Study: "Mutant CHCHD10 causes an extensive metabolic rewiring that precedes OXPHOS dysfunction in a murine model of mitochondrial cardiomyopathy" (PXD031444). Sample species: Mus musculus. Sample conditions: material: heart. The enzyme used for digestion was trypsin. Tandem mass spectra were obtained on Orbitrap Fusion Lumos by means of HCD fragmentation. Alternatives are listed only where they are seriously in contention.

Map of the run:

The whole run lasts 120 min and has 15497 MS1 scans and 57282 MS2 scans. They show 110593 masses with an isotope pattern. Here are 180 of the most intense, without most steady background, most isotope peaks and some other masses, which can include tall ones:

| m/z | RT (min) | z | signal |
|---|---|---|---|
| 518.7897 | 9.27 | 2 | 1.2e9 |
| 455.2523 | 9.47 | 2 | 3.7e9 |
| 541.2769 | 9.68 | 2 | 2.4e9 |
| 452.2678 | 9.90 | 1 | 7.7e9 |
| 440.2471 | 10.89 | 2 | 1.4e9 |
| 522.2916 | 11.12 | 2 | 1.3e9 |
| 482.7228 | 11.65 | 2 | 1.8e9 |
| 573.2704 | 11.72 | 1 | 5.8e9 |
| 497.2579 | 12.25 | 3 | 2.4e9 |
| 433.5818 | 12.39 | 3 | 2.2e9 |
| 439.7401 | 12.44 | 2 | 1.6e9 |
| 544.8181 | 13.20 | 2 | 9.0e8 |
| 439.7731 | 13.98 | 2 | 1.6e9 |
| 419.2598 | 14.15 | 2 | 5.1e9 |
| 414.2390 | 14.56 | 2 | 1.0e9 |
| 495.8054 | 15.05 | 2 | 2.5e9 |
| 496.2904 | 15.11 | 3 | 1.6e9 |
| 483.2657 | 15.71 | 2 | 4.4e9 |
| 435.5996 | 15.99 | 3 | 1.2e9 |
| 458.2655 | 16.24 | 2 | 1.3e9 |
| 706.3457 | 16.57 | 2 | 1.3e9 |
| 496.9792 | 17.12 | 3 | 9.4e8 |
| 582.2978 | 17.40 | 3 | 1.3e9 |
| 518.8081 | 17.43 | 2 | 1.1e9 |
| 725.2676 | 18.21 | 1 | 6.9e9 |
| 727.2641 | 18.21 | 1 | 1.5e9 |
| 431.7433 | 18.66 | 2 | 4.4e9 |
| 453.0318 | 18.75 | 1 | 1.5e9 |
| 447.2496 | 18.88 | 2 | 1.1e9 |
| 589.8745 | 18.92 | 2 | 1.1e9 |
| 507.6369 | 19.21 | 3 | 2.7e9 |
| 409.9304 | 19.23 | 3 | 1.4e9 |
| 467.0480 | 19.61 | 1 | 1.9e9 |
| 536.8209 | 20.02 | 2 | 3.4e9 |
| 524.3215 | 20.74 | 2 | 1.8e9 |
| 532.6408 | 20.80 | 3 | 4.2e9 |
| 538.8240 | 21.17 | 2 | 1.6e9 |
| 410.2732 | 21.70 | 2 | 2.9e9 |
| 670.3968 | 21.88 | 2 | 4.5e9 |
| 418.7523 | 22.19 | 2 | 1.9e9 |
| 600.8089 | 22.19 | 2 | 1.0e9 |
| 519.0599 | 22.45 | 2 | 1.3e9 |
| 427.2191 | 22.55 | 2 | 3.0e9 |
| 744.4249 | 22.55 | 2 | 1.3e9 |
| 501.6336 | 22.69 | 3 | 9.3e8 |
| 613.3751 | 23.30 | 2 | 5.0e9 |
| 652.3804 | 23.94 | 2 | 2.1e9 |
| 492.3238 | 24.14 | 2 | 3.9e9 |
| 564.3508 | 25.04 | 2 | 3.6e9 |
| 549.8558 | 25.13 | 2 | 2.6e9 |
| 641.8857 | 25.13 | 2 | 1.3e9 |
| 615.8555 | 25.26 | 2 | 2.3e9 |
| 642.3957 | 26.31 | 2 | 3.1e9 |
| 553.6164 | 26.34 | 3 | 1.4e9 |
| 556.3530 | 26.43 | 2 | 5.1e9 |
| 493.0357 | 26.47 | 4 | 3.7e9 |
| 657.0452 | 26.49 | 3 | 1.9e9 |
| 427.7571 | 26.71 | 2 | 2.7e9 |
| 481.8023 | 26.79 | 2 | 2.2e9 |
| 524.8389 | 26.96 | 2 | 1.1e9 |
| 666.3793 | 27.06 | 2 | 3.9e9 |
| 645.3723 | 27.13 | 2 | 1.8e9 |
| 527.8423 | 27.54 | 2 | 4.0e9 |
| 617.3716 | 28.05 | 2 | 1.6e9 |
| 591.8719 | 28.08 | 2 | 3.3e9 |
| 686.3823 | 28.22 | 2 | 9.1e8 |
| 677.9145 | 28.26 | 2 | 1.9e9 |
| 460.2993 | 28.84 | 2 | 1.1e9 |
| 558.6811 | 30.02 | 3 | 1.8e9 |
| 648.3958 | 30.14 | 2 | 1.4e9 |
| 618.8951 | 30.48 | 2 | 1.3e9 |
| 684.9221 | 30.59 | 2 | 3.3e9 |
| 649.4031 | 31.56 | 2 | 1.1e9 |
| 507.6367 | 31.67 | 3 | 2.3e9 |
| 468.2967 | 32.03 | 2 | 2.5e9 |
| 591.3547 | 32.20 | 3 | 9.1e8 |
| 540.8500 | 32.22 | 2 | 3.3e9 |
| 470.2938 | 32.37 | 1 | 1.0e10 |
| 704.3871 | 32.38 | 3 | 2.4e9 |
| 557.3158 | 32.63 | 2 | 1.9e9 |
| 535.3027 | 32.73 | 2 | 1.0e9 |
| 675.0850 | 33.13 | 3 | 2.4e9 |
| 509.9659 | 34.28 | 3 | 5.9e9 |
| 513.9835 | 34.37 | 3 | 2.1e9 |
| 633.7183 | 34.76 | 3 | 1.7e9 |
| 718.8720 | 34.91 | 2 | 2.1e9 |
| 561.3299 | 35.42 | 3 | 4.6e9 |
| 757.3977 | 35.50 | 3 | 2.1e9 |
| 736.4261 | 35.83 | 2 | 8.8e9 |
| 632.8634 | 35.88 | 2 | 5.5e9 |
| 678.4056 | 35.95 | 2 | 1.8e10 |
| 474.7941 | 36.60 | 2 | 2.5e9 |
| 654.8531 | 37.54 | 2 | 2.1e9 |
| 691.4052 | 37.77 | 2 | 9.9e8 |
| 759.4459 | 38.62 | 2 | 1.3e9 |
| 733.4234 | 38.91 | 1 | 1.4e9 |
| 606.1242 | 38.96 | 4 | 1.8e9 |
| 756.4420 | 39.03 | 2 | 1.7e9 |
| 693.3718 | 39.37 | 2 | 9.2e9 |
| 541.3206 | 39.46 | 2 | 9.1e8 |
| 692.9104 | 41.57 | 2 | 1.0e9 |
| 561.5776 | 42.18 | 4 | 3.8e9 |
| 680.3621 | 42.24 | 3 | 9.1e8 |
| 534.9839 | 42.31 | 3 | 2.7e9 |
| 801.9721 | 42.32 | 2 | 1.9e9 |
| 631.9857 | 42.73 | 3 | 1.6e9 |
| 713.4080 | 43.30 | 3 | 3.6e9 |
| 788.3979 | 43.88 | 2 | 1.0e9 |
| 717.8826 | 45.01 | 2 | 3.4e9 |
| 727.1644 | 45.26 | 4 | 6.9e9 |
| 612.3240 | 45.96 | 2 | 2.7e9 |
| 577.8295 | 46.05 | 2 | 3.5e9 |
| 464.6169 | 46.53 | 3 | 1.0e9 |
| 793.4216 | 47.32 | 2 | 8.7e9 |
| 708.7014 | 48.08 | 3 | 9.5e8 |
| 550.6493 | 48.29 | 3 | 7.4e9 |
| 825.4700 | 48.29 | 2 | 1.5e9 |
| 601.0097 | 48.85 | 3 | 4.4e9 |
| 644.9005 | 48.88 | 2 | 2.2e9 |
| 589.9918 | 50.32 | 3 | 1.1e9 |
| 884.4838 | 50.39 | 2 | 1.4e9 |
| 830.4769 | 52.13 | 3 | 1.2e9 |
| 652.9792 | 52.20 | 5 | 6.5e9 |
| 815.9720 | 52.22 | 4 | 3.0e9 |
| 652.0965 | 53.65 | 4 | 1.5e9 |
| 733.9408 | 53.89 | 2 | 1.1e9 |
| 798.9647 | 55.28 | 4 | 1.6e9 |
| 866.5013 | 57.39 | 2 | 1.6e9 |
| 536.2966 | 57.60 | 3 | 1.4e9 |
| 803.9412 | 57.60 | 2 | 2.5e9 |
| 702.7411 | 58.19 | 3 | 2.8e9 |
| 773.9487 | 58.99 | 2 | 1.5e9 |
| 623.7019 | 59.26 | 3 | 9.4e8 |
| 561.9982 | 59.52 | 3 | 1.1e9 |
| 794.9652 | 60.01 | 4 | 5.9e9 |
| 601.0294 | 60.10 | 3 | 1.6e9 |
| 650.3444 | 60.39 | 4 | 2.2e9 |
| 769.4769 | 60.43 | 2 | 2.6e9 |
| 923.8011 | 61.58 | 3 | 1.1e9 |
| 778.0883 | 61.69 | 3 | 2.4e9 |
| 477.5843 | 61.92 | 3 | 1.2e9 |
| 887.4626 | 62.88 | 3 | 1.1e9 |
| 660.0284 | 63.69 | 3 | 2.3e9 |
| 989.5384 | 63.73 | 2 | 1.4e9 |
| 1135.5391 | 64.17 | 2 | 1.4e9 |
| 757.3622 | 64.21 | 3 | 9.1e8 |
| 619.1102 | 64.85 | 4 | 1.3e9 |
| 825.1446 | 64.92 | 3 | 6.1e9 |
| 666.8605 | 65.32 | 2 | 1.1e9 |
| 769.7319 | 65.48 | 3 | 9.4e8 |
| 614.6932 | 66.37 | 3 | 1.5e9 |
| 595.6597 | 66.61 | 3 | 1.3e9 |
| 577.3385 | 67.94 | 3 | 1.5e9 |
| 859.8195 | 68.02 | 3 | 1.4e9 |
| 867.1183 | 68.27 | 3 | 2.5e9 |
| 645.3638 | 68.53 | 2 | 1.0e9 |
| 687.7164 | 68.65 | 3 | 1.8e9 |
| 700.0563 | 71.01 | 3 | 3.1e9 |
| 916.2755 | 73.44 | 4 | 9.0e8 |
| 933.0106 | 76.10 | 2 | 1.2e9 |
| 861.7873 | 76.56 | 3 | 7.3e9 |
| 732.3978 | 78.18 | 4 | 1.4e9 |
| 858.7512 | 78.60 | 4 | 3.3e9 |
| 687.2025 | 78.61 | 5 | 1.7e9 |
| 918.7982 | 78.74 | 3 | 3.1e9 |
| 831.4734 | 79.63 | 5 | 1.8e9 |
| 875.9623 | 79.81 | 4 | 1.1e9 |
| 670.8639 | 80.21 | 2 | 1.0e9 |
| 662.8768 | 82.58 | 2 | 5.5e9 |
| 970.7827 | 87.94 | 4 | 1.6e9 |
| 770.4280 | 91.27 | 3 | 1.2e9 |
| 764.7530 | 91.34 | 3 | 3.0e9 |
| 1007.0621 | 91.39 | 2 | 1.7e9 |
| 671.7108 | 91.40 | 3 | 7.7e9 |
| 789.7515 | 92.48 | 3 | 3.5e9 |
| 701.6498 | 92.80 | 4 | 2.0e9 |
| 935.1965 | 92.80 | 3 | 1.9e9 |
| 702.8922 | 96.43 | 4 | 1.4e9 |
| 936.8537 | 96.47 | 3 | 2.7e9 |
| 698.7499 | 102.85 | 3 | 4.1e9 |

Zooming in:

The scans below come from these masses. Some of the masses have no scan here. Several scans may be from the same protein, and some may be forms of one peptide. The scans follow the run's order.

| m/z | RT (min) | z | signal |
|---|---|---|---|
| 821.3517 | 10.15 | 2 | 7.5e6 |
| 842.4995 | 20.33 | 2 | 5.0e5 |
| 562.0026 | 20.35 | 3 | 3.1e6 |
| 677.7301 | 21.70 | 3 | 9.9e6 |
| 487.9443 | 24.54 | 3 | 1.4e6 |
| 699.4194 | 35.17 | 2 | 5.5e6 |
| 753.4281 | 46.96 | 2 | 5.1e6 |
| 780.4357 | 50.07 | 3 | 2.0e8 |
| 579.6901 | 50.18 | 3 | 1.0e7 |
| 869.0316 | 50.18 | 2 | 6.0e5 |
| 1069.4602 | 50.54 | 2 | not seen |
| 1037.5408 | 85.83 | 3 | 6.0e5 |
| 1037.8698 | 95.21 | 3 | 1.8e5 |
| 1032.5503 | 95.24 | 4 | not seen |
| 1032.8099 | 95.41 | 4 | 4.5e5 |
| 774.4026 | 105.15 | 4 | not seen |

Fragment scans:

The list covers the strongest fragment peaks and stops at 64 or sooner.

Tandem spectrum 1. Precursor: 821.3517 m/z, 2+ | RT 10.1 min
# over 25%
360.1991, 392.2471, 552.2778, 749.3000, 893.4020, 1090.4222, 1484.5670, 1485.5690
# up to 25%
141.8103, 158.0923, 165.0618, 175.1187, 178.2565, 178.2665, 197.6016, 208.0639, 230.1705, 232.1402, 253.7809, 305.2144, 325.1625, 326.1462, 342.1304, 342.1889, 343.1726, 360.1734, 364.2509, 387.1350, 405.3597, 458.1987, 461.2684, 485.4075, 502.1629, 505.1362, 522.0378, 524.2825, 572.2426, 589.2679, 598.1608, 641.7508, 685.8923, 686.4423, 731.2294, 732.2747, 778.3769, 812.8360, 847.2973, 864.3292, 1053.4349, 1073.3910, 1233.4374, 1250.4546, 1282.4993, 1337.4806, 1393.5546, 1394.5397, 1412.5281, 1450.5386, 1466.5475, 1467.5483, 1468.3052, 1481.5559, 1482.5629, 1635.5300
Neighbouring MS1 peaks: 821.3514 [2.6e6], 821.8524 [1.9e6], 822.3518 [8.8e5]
Leading candidate: (tmtpro)-SC(cam)PEDC(cam)NDQGR - high
From: Tenascin XB (Tnxb, A0A5F8MPH8)
Ion assignments: 158.0923 -> y1-NH3+, 175.1187 -> y1+, 232.1402 -> y2+, 305.2144 -> tag ion, 342.1304 -> int(PED), 342.1889 -> y3-H2O+, 343.1726 -> y3-NH3+, 360.1991 -> y3+, 364.2509 -> a1+, 387.1350 -> int(C(cam)PE), 392.2471 -> b1+, 458.1987 -> y4-NH3+, 502.1629 -> int(C(cam)PED), 505.1362 -> int(DC(cam)ND), 524.2825 -> a2+, 552.2778 -> b2+, 572.2426 -> y5-NH3+, 589.2679 -> y5+, 731.2294 -> int(PEDC(cam)ND), 732.2747 -> y6-NH3+, 749.3000 -> y6+, 778.3769 -> b4+, 812.8360 -> p-NH3++, 847.2973 -> y7-NH3+, 864.3292 -> y7+, 893.4020 -> b5+, 1053.4349 -> b6+, 1073.3910 -> y9-NH3+, 1090.4222 -> y9+, 1233.4374 -> y10-NH3+, 1250.4546 -> y10+, 1282.4993 -> b8+, 1450.5386 -> b10-NH3+

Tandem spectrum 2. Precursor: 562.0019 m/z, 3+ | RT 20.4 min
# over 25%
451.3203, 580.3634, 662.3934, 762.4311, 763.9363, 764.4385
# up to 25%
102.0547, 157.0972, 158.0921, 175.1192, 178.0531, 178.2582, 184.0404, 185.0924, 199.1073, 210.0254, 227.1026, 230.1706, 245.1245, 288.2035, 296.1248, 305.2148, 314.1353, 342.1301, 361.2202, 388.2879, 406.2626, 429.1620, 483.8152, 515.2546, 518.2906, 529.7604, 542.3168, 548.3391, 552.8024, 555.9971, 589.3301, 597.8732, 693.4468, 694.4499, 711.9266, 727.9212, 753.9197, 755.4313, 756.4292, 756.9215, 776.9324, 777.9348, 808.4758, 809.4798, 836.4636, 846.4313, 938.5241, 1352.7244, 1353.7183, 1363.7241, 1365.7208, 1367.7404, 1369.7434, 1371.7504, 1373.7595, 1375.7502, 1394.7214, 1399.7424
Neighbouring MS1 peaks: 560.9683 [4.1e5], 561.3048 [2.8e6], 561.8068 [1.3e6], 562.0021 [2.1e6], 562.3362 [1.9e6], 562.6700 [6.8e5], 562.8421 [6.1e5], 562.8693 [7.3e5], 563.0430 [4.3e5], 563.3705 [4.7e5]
Leading candidate: (tmtpro)-TK(tmtpro)QEVEVSR - high
From: Ubiquitin carboxyl-terminal hydrolase 10 (Usp10, P52479)
Ion assignments: 102.0547 -> E immonium, 158.0921 -> y1-NH3+, 175.1192 -> y1+, 245.1245 -> y2-NH3+, 305.2148 -> tag ion, 361.2202 -> y3+, 406.2626 -> b1+, 483.8152 -> b3++, 548.3391 -> b4++, 555.9971 -> p-H2O+++, 589.3301 -> y5+, 597.8732 -> b5++, 662.3934 -> b6++, 711.9266 -> b7++, 846.4313 -> y7+

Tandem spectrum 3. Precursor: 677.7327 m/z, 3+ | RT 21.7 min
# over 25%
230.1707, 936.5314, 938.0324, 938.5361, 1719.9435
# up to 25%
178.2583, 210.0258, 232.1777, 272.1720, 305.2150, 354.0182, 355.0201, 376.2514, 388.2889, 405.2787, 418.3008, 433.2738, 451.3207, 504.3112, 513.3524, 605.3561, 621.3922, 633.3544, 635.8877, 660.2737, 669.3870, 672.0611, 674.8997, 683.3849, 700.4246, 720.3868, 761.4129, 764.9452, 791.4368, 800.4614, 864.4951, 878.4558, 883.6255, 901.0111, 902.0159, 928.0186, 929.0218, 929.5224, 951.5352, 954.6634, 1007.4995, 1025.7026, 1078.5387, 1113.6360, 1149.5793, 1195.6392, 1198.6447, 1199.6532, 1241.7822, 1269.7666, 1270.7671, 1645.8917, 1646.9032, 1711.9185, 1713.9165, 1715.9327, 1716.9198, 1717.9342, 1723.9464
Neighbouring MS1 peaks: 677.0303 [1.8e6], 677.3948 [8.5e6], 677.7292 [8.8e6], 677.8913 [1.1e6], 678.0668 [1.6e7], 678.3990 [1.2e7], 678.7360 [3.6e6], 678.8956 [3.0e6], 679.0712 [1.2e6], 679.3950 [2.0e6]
Leading candidate: (tmtpro)-AQEQPGK(tmtpro)PSVQPR as its M+1 isotope - low
From: Tenascin XB (Tnxb, A0A5F8MPH8), if the peptide is right
Ion assignments: 272.1720 -> y2+, 305.2150 -> tag ion, 376.2514 -> b1+, 504.3112 -> b2+, 605.3561 -> a3+, 633.3544 -> b3+, 683.3849 -> y6+, 761.4129 -> b4+, 1269.7666 -> y9+, 1270.7671 -> y9+ 13C

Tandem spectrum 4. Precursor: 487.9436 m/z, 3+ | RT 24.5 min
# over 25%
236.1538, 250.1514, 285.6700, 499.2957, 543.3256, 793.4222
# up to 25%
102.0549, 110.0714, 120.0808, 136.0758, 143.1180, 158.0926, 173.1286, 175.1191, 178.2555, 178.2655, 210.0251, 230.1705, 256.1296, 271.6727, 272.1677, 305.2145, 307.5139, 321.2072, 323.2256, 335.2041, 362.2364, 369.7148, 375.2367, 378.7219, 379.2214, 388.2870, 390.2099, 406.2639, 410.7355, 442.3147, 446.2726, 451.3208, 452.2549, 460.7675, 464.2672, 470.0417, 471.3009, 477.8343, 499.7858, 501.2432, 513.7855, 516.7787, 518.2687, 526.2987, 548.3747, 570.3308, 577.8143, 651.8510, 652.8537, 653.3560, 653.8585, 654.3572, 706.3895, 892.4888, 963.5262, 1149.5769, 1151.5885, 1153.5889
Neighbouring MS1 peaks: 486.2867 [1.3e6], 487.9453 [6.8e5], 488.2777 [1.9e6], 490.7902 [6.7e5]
Leading candidate: (tmtpro)-GHAVSYPASIR - high
From: Tenascin XB (Tnxb, A0A5F8MPH8)
Ion assignments: 110.0714 -> H immonium, 136.0758 -> Y immonium, 158.0926 -> y1-NH3+, 175.1191 -> y1+, 250.1514 -> b2++, 256.1296 -> int(PAS), 272.1677 -> y5++, 285.6700 -> b3++, 305.2145 -> tag ion, 335.2041 -> b4++, 362.2364 -> b1+, 369.7148 -> b5-H2O++, 375.2367 -> y3+, 378.7219 -> b5++, 446.2726 -> y4+, 471.3009 -> a2+, 499.2957 -> b2+, 526.2987 -> y5-NH3+, 543.3256 -> y5+, 570.3308 -> b3+, 706.3895 -> y6+, 793.4222 -> y7+, 892.4888 -> y8+, 963.5262 -> y9+

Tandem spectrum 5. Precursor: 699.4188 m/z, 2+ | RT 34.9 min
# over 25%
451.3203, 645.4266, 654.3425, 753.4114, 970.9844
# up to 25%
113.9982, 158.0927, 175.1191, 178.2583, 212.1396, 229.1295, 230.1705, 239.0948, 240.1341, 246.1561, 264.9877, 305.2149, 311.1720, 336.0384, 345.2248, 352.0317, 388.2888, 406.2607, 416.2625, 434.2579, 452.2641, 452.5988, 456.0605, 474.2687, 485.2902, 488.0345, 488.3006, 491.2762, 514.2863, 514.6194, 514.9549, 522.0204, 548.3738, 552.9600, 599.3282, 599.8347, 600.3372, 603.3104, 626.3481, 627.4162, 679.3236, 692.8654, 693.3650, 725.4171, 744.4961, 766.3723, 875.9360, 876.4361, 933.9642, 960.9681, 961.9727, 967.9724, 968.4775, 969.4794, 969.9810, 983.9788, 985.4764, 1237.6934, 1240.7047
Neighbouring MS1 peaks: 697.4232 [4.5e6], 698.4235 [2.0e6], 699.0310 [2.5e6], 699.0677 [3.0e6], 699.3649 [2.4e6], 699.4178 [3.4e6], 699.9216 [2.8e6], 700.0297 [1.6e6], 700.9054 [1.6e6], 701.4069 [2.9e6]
Leading candidate: (tmtpro)-EGYVPPK(tmtpro) - high
From: Coronin-6 (Coro6, Q920M5)
Ion assignments: 305.2149 -> tag ion, 406.2607 -> a1+, 434.2579 -> b1+, 451.3203 -> y1+, 491.2762 -> b2+, 548.3738 -> y2+, 626.3481 -> a3+, 627.4162 -> y3-H2O+, 645.4266 -> y3+, 654.3425 -> b3+, 725.4171 -> a4+, 744.4961 -> y4+, 753.4114 -> b4+

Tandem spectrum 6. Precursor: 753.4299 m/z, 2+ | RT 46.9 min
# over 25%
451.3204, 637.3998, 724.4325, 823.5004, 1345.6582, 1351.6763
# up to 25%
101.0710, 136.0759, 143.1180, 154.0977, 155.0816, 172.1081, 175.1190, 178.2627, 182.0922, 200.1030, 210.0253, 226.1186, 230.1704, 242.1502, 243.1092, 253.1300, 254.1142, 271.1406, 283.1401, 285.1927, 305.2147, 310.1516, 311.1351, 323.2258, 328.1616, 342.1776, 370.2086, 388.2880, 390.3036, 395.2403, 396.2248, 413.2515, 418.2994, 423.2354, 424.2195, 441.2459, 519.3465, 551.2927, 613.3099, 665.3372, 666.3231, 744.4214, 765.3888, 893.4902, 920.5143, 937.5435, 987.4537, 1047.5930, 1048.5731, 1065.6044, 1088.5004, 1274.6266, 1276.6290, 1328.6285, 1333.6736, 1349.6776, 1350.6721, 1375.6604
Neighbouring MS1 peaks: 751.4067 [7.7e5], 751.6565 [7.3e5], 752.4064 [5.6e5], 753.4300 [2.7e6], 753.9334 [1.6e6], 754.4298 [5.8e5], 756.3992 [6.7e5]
Leading candidate: QAAGIQNVSWK(tmtpro) - fairly high
From: Ubiquinone biosynthesis monooxygenase COQ6, mitochondrial (Coq6, Q8R1S0)
Ion assignments: 101.0710 -> a1+, 172.1081 -> a2+, 182.0922 -> b2-H2O+, 200.1030 -> b2+, 242.1502 -> int(IQ), 243.1092 -> int(QN), 253.1300 -> b3-H2O+, 254.1142 -> b3-NH3+, 271.1406 -> b3+, 305.2147 -> tag ion, 310.1516 -> b4-H2O+, 311.1351 -> b4-NH3+, 328.1616 -> b4+, 342.1776 -> int(QNV), 370.2086 -> int(AGIQ), 413.2515 -> a5+, 423.2354 -> b5-H2O+, 424.2195 -> b5-NH3+, 441.2459 -> b5+, 451.3204 -> y1+, 551.2927 -> b6-H2O+, 637.3998 -> y2+, 665.3372 -> b7-H2O+, 666.3231 -> b7-NH3+, 724.4325 -> y3+, 744.4214 -> p-H2O++, 765.3888 -> b8-NH3+, 823.5004 -> y4+, 920.5143 -> y5-NH3+, 937.5435 -> y5+, 1047.5930 -> y6-H2O+, 1048.5731 -> y6-NH3+, 1065.6044 -> y6+

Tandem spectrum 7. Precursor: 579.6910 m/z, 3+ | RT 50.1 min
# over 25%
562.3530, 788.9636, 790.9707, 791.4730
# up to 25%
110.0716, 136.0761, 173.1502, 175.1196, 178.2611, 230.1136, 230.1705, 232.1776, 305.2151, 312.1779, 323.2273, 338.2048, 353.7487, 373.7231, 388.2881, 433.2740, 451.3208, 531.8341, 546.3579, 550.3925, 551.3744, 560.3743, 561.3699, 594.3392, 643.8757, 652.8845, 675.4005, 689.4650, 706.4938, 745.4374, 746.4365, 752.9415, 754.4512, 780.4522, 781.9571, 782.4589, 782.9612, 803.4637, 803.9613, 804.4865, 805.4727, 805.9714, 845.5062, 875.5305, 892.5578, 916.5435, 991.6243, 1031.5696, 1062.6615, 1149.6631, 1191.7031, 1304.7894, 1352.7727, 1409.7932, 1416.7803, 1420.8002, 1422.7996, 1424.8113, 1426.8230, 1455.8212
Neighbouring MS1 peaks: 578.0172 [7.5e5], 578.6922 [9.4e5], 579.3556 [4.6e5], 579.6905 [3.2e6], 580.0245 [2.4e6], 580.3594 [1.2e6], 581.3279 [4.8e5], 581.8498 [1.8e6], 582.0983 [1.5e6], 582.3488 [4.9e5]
Leading candidate: (tmtpro)-QLEAVADRVK(tmtpro) - high
From: Ubiquinone biosynthesis monooxygenase COQ6, mitochondrial (Coq6, Q8R1S0)
Ion assignments: 305.2151 -> tag ion, 353.7487 -> y3++, 433.2740 -> b1+, 451.3208 -> y1+, 531.8341 -> y7++, 546.3579 -> b2+, 550.3925 -> y2+, 594.3392 -> b8++, 643.8757 -> b9++, 675.4005 -> b3+, 689.4650 -> y3-NH3+, 706.4938 -> y3+, 746.4365 -> b4+, 804.4865 -> y4-NH3+, 845.5062 -> b5+, 875.5305 -> y5-NH3+, 892.5578 -> y5+, 916.5435 -> b6+, 991.6243 -> y6+, 1031.5696 -> b7+, 1062.6615 -> y7+, 1191.7031 -> y8+, 1304.7894 -> y9+

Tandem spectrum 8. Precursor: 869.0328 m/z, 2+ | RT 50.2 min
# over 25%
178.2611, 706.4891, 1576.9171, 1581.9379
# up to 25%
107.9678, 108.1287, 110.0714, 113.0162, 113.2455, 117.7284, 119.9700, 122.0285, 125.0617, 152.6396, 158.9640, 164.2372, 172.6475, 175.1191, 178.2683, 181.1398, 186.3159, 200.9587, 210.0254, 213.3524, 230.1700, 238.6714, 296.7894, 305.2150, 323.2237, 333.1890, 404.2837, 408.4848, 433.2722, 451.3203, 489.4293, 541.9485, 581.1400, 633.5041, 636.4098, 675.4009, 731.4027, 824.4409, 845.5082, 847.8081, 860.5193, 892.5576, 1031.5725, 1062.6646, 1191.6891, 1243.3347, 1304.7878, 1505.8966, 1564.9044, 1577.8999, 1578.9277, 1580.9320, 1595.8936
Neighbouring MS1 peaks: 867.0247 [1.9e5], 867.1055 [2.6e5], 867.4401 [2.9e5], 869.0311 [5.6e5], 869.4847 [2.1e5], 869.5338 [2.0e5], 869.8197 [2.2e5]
The same neutral mass as scan 7, in a different charge state and at about the same time. Recurring here: scan 7's b5+, b7+, y1+, y3+, y5+, y7+, y8+ and y9+.
Leading candidate: (tmtpro)-QLEAVADRVK(tmtpro) - high
From: Ubiquinone biosynthesis monooxygenase COQ6, mitochondrial (Coq6, Q8R1S0)
Ion assignments: 305.2150 -> tag ion, 433.2722 -> b1+, 451.3203 -> y1+, 675.4009 -> b3+, 706.4891 -> y3+, 845.5082 -> b5+, 860.5193 -> p-NH3++, 892.5576 -> y5+, 1031.5725 -> b7+, 1062.6646 -> y7+, 1191.6891 -> y8+, 1304.7878 -> y9+

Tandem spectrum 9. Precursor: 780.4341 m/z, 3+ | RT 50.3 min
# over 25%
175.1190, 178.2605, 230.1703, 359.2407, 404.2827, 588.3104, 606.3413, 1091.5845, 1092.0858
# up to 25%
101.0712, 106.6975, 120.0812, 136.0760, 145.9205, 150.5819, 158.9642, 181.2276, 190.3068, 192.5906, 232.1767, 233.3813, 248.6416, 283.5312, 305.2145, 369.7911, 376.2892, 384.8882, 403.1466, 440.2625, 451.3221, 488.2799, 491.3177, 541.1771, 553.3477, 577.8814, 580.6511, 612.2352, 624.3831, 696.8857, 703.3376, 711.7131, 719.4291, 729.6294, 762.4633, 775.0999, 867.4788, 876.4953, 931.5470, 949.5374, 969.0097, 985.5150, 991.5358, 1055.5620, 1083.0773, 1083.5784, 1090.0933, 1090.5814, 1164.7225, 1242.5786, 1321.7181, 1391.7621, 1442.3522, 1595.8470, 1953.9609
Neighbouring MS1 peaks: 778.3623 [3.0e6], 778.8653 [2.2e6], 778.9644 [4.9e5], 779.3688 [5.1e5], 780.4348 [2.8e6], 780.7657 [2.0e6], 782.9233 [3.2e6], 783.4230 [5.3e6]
Leading candidate: unassigned

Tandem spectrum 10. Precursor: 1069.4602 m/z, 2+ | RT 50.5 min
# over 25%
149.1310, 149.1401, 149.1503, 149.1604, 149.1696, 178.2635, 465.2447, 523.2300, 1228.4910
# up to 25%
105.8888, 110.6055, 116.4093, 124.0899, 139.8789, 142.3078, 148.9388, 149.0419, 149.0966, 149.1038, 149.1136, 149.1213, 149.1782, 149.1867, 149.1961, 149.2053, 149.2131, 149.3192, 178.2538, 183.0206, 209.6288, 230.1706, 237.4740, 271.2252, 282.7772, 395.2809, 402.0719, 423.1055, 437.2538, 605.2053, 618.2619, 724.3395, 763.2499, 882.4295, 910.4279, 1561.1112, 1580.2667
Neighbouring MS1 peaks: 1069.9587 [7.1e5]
Leading candidate: (tmtpro)-C(cam)VC(cam)WPGYSGEDC(cam)STR - fairly high
From: Tenascin XB (Tnxb, A0A5F8MPH8)
Ion assignments: 437.2538 -> a1+, 465.2447 -> b1+, 523.2300 -> y4+, 724.3395 -> b3+, 882.4295 -> a4+, 910.4279 -> b4+, 1228.4910 -> y11+

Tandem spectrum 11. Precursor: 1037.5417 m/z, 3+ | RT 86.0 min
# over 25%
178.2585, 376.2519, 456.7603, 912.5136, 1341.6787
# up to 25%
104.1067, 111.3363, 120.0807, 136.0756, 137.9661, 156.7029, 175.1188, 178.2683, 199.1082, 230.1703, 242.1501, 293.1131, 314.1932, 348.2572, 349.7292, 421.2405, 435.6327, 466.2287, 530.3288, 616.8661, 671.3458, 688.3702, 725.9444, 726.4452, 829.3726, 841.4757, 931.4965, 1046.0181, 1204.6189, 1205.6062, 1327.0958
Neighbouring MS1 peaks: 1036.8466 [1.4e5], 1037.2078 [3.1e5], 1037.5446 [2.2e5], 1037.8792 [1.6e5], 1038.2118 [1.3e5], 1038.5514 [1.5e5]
Leading candidate: (tmtpro)-APGPVDAYEIQFIPM(ox)TEGVSPPFTAR - fairly high
From: Tenascin XB (Tnxb, A0A5F8MPH8)
Ion assignments: 120.0807 -> F immonium, 136.0756 -> Y immonium, 175.1188 -> y1+, 348.2572 -> a1+, 376.2519 -> b1+, 466.2287 -> int(PGPVD), 530.3288 -> b3+, 671.3458 -> y6-NH3+, 688.3702 -> y6+, 726.4452 -> b5+, 841.4757 -> b6+, 912.5136 -> b7+, 931.4965 -> y9+, 1204.6189 -> b9+, 1341.6787 -> y13-CH4SO+

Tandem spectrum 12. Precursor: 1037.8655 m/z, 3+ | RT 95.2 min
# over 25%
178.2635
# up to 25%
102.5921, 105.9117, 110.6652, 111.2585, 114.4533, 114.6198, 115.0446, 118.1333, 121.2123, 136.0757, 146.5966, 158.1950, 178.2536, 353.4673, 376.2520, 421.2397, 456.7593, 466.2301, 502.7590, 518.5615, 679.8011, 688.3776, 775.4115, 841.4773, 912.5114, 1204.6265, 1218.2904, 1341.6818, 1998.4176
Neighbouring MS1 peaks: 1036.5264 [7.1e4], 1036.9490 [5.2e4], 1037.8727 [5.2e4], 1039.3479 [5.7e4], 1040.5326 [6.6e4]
Leading candidate: (tmtpro)-APGPVDAYEIQFIPM(ox)TEGVSPPFTAR as its M+1 isotope - low; else (tmtpro)-APGPVDAYEIQ(deam)FIPM(ox)TEGVSPPFTAR - very low
From: Tenascin XB (Tnxb, A0A5F8MPH8), if the peptide is right
Ion assignments under the best match: 136.0757 -> Y immonium, 376.2520 -> b1+, 466.2301 -> int(PGPVD), 688.3776 -> y6+, 775.4115 -> y7+, 841.4773 -> b6+, 912.5114 -> b7+, 1204.6265 -> b9+, 1341.6818 -> y13-CH4SO+

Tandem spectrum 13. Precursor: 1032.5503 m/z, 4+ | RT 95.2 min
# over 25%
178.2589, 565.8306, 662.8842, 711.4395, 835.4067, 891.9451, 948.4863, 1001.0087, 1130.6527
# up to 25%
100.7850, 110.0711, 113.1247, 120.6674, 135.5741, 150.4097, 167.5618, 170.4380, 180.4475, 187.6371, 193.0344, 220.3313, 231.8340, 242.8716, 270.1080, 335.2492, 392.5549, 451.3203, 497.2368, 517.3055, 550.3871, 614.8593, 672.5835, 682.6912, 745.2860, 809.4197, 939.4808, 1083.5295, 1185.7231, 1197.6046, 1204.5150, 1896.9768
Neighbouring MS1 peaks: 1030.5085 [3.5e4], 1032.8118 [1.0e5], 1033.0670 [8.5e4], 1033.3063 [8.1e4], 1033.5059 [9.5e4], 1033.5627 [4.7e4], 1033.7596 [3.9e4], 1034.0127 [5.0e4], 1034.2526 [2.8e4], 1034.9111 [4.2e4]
Leading candidate: (tmtpro)-MQVAEGPWAHEELLPGDVQQALVPPPPPGAPYK(tmtpro) - fairly high
From: Tenascin XB (Tnxb, A0A5F8MPH8)
Ion assignments: 110.0711 -> H immonium, 270.1080 -> int(PGD), 451.3203 -> y1+, 497.2368 -> int(PGDVQ), 517.3055 -> y7++, 565.8306 -> y8++, 662.8842 -> y10++, 711.4395 -> y3+, 835.4067 -> b12++, 891.9451 -> b13++, 939.4808 -> b14-H2O++, 948.4863 -> b14++, 1130.6527 -> y8+

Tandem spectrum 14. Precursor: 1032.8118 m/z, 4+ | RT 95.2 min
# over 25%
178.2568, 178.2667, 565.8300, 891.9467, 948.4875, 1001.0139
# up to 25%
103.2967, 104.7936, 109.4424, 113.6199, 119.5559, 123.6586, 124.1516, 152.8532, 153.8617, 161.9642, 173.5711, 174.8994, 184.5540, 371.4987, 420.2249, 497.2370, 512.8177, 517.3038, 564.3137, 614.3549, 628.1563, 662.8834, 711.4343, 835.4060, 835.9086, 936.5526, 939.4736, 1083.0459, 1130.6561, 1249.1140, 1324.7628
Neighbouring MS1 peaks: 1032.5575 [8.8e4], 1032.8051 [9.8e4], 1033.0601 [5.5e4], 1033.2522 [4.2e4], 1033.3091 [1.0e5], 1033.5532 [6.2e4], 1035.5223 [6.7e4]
Leading candidate: (tmtpro)-MQVAEGPWAHEELLPGDVQQALVPPPPPGAPYK(tmtpro) as its M+1 isotope - fairly high
From: Tenascin XB (Tnxb, A0A5F8MPH8)
Ion assignments: 420.2249 -> int(PPPGA), 497.2370 -> int(PGDVQ), 517.3038 -> y7++, 564.3137 -> b2+, 565.8300 -> y8++, 614.3549 -> y9++, 662.8834 -> y10++, 711.4343 -> y3+, 835.4060 -> b12++, 835.9086 -> b12++ 13C, 891.9467 -> b13++, 936.5526 -> y6+, 939.4736 -> b14-H2O++, 948.4875 -> b14++, 1083.0459 -> b17++, 1130.6561 -> y8+, 1324.7628 -> y10+

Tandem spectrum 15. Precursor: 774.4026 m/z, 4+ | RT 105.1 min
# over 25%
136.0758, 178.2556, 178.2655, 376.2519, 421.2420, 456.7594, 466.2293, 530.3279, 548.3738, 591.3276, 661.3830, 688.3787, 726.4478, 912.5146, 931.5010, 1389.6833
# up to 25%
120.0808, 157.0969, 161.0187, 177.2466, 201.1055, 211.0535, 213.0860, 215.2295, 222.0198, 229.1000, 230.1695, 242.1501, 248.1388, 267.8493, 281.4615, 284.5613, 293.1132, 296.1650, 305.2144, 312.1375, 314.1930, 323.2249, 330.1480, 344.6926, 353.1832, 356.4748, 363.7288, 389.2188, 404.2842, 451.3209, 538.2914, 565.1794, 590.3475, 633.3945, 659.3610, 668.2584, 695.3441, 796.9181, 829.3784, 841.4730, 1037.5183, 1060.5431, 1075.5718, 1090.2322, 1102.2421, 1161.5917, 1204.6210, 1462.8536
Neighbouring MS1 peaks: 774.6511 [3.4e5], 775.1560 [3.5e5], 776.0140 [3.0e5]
Relative to scan 11, the neutral mass is about 16.02 Da lighter. Recurring here: that scan's b1+, b3+, b5+, b6+, b7+, b9+, y6+ and y9+.
Leading candidate: (tmtpro)-APGPVDAYEIQFIPMTEGVSPPFTAR - high
From: Tenascin XB (Tnxb, A0A5F8MPH8)
Ion assignments: 120.0808 -> F immonium, 136.0758 -> Y immonium, 157.0969 -> int(GV), 201.1055 -> int(PM-CO), 229.1000 -> int(PM), 242.1501 -> int(IQ), 293.1132 -> int(YE), 296.1650 -> y5++, 305.2144 -> tag ion, 312.1375 -> int(PMT-H2O), 330.1480 -> int(PMT), 344.6926 -> y6++, 376.2519 -> b1+, 389.2188 -> int(IQF), 466.2293 -> int(PGPVD), 530.3279 -> b3+, 591.3276 -> y5+, 688.3787 -> y6+, 695.3441 -> y13++, 726.4478 -> b5+, 841.4730 -> b6+, 912.5146 -> b7+, 931.5010 -> y9+, 1060.5431 -> y10+, 1075.5718 -> b8+, 1161.5917 -> y11+, 1204.6210 -> b9+, 1389.6833 -> y13+

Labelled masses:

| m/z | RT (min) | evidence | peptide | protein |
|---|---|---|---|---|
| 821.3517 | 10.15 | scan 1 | (tmtpro)-SC(cam)PEDC(cam)NDQGR | Tnxb |
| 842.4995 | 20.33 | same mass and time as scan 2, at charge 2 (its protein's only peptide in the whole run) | (tmtpro)-TK(tmtpro)QEVEVSR | Usp10 (rests on one peptide) |
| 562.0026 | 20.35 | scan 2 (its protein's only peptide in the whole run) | (tmtpro)-TK(tmtpro)QEVEVSR | Usp10 (rests on one peptide) |
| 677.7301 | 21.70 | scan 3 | (tmtpro)-AQEQPGK(tmtpro)PSVQPR as its M+1 isotope (uncertain) | Tnxb, if the peptide is right |
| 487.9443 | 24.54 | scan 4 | (tmtpro)-GHAVSYPASIR | Tnxb |
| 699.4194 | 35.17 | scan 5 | (tmtpro)-EGYVPPK(tmtpro) | Coro6 |
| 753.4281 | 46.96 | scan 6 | QAAGIQNVSWK(tmtpro) | Coq6 |
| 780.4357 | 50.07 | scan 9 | unassigned | - |
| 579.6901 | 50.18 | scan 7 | (tmtpro)-QLEAVADRVK(tmtpro) | Coq6 |
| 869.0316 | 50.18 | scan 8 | (tmtpro)-QLEAVADRVK(tmtpro) | Coq6 |
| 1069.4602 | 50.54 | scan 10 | (tmtpro)-C(cam)VC(cam)WPGYSGEDC(cam)STR | Tnxb |
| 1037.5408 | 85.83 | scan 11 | (tmtpro)-APGPVDAYEIQFIPM(ox)TEGVSPPFTAR | Tnxb |
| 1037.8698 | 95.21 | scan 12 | (tmtpro)-APGPVDAYEIQFIPM(ox)TEGVSPPFTAR as its M+1 isotope (uncertain) | Tnxb, if the peptide is right |
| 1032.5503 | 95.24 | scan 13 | (tmtpro)-MQVAEGPWAHEELLPGDVQQALVPPPPPGAPYK(tmtpro) | Tnxb |
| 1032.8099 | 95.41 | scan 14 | (tmtpro)-MQVAEGPWAHEELLPGDVQQALVPPPPPGAPYK(tmtpro) as its M+1 isotope | Tnxb |
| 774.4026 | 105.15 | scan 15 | (tmtpro)-APGPVDAYEIQFIPMTEGVSPPFTAR | Tnxb |

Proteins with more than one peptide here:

- Scans 1, 4, 10, 11, 13, 14 and 15: 5 peptides of Tenascin XB (Tnxb, A0A5F8MPH8). These scans cover residues 173-183, 344-358, 759-784, 900-910 and 1224-1256 of its 4356 residues. Scans 3 and 12 may belong here too.
- Scans 6, 7 and 8: 2 peptides of Ubiquinone biosynthesis monooxygenase COQ6, mitochondrial (Coq6, Q8R1S0). These scans cover residues 163-172 and 224-234 of its 476 residues.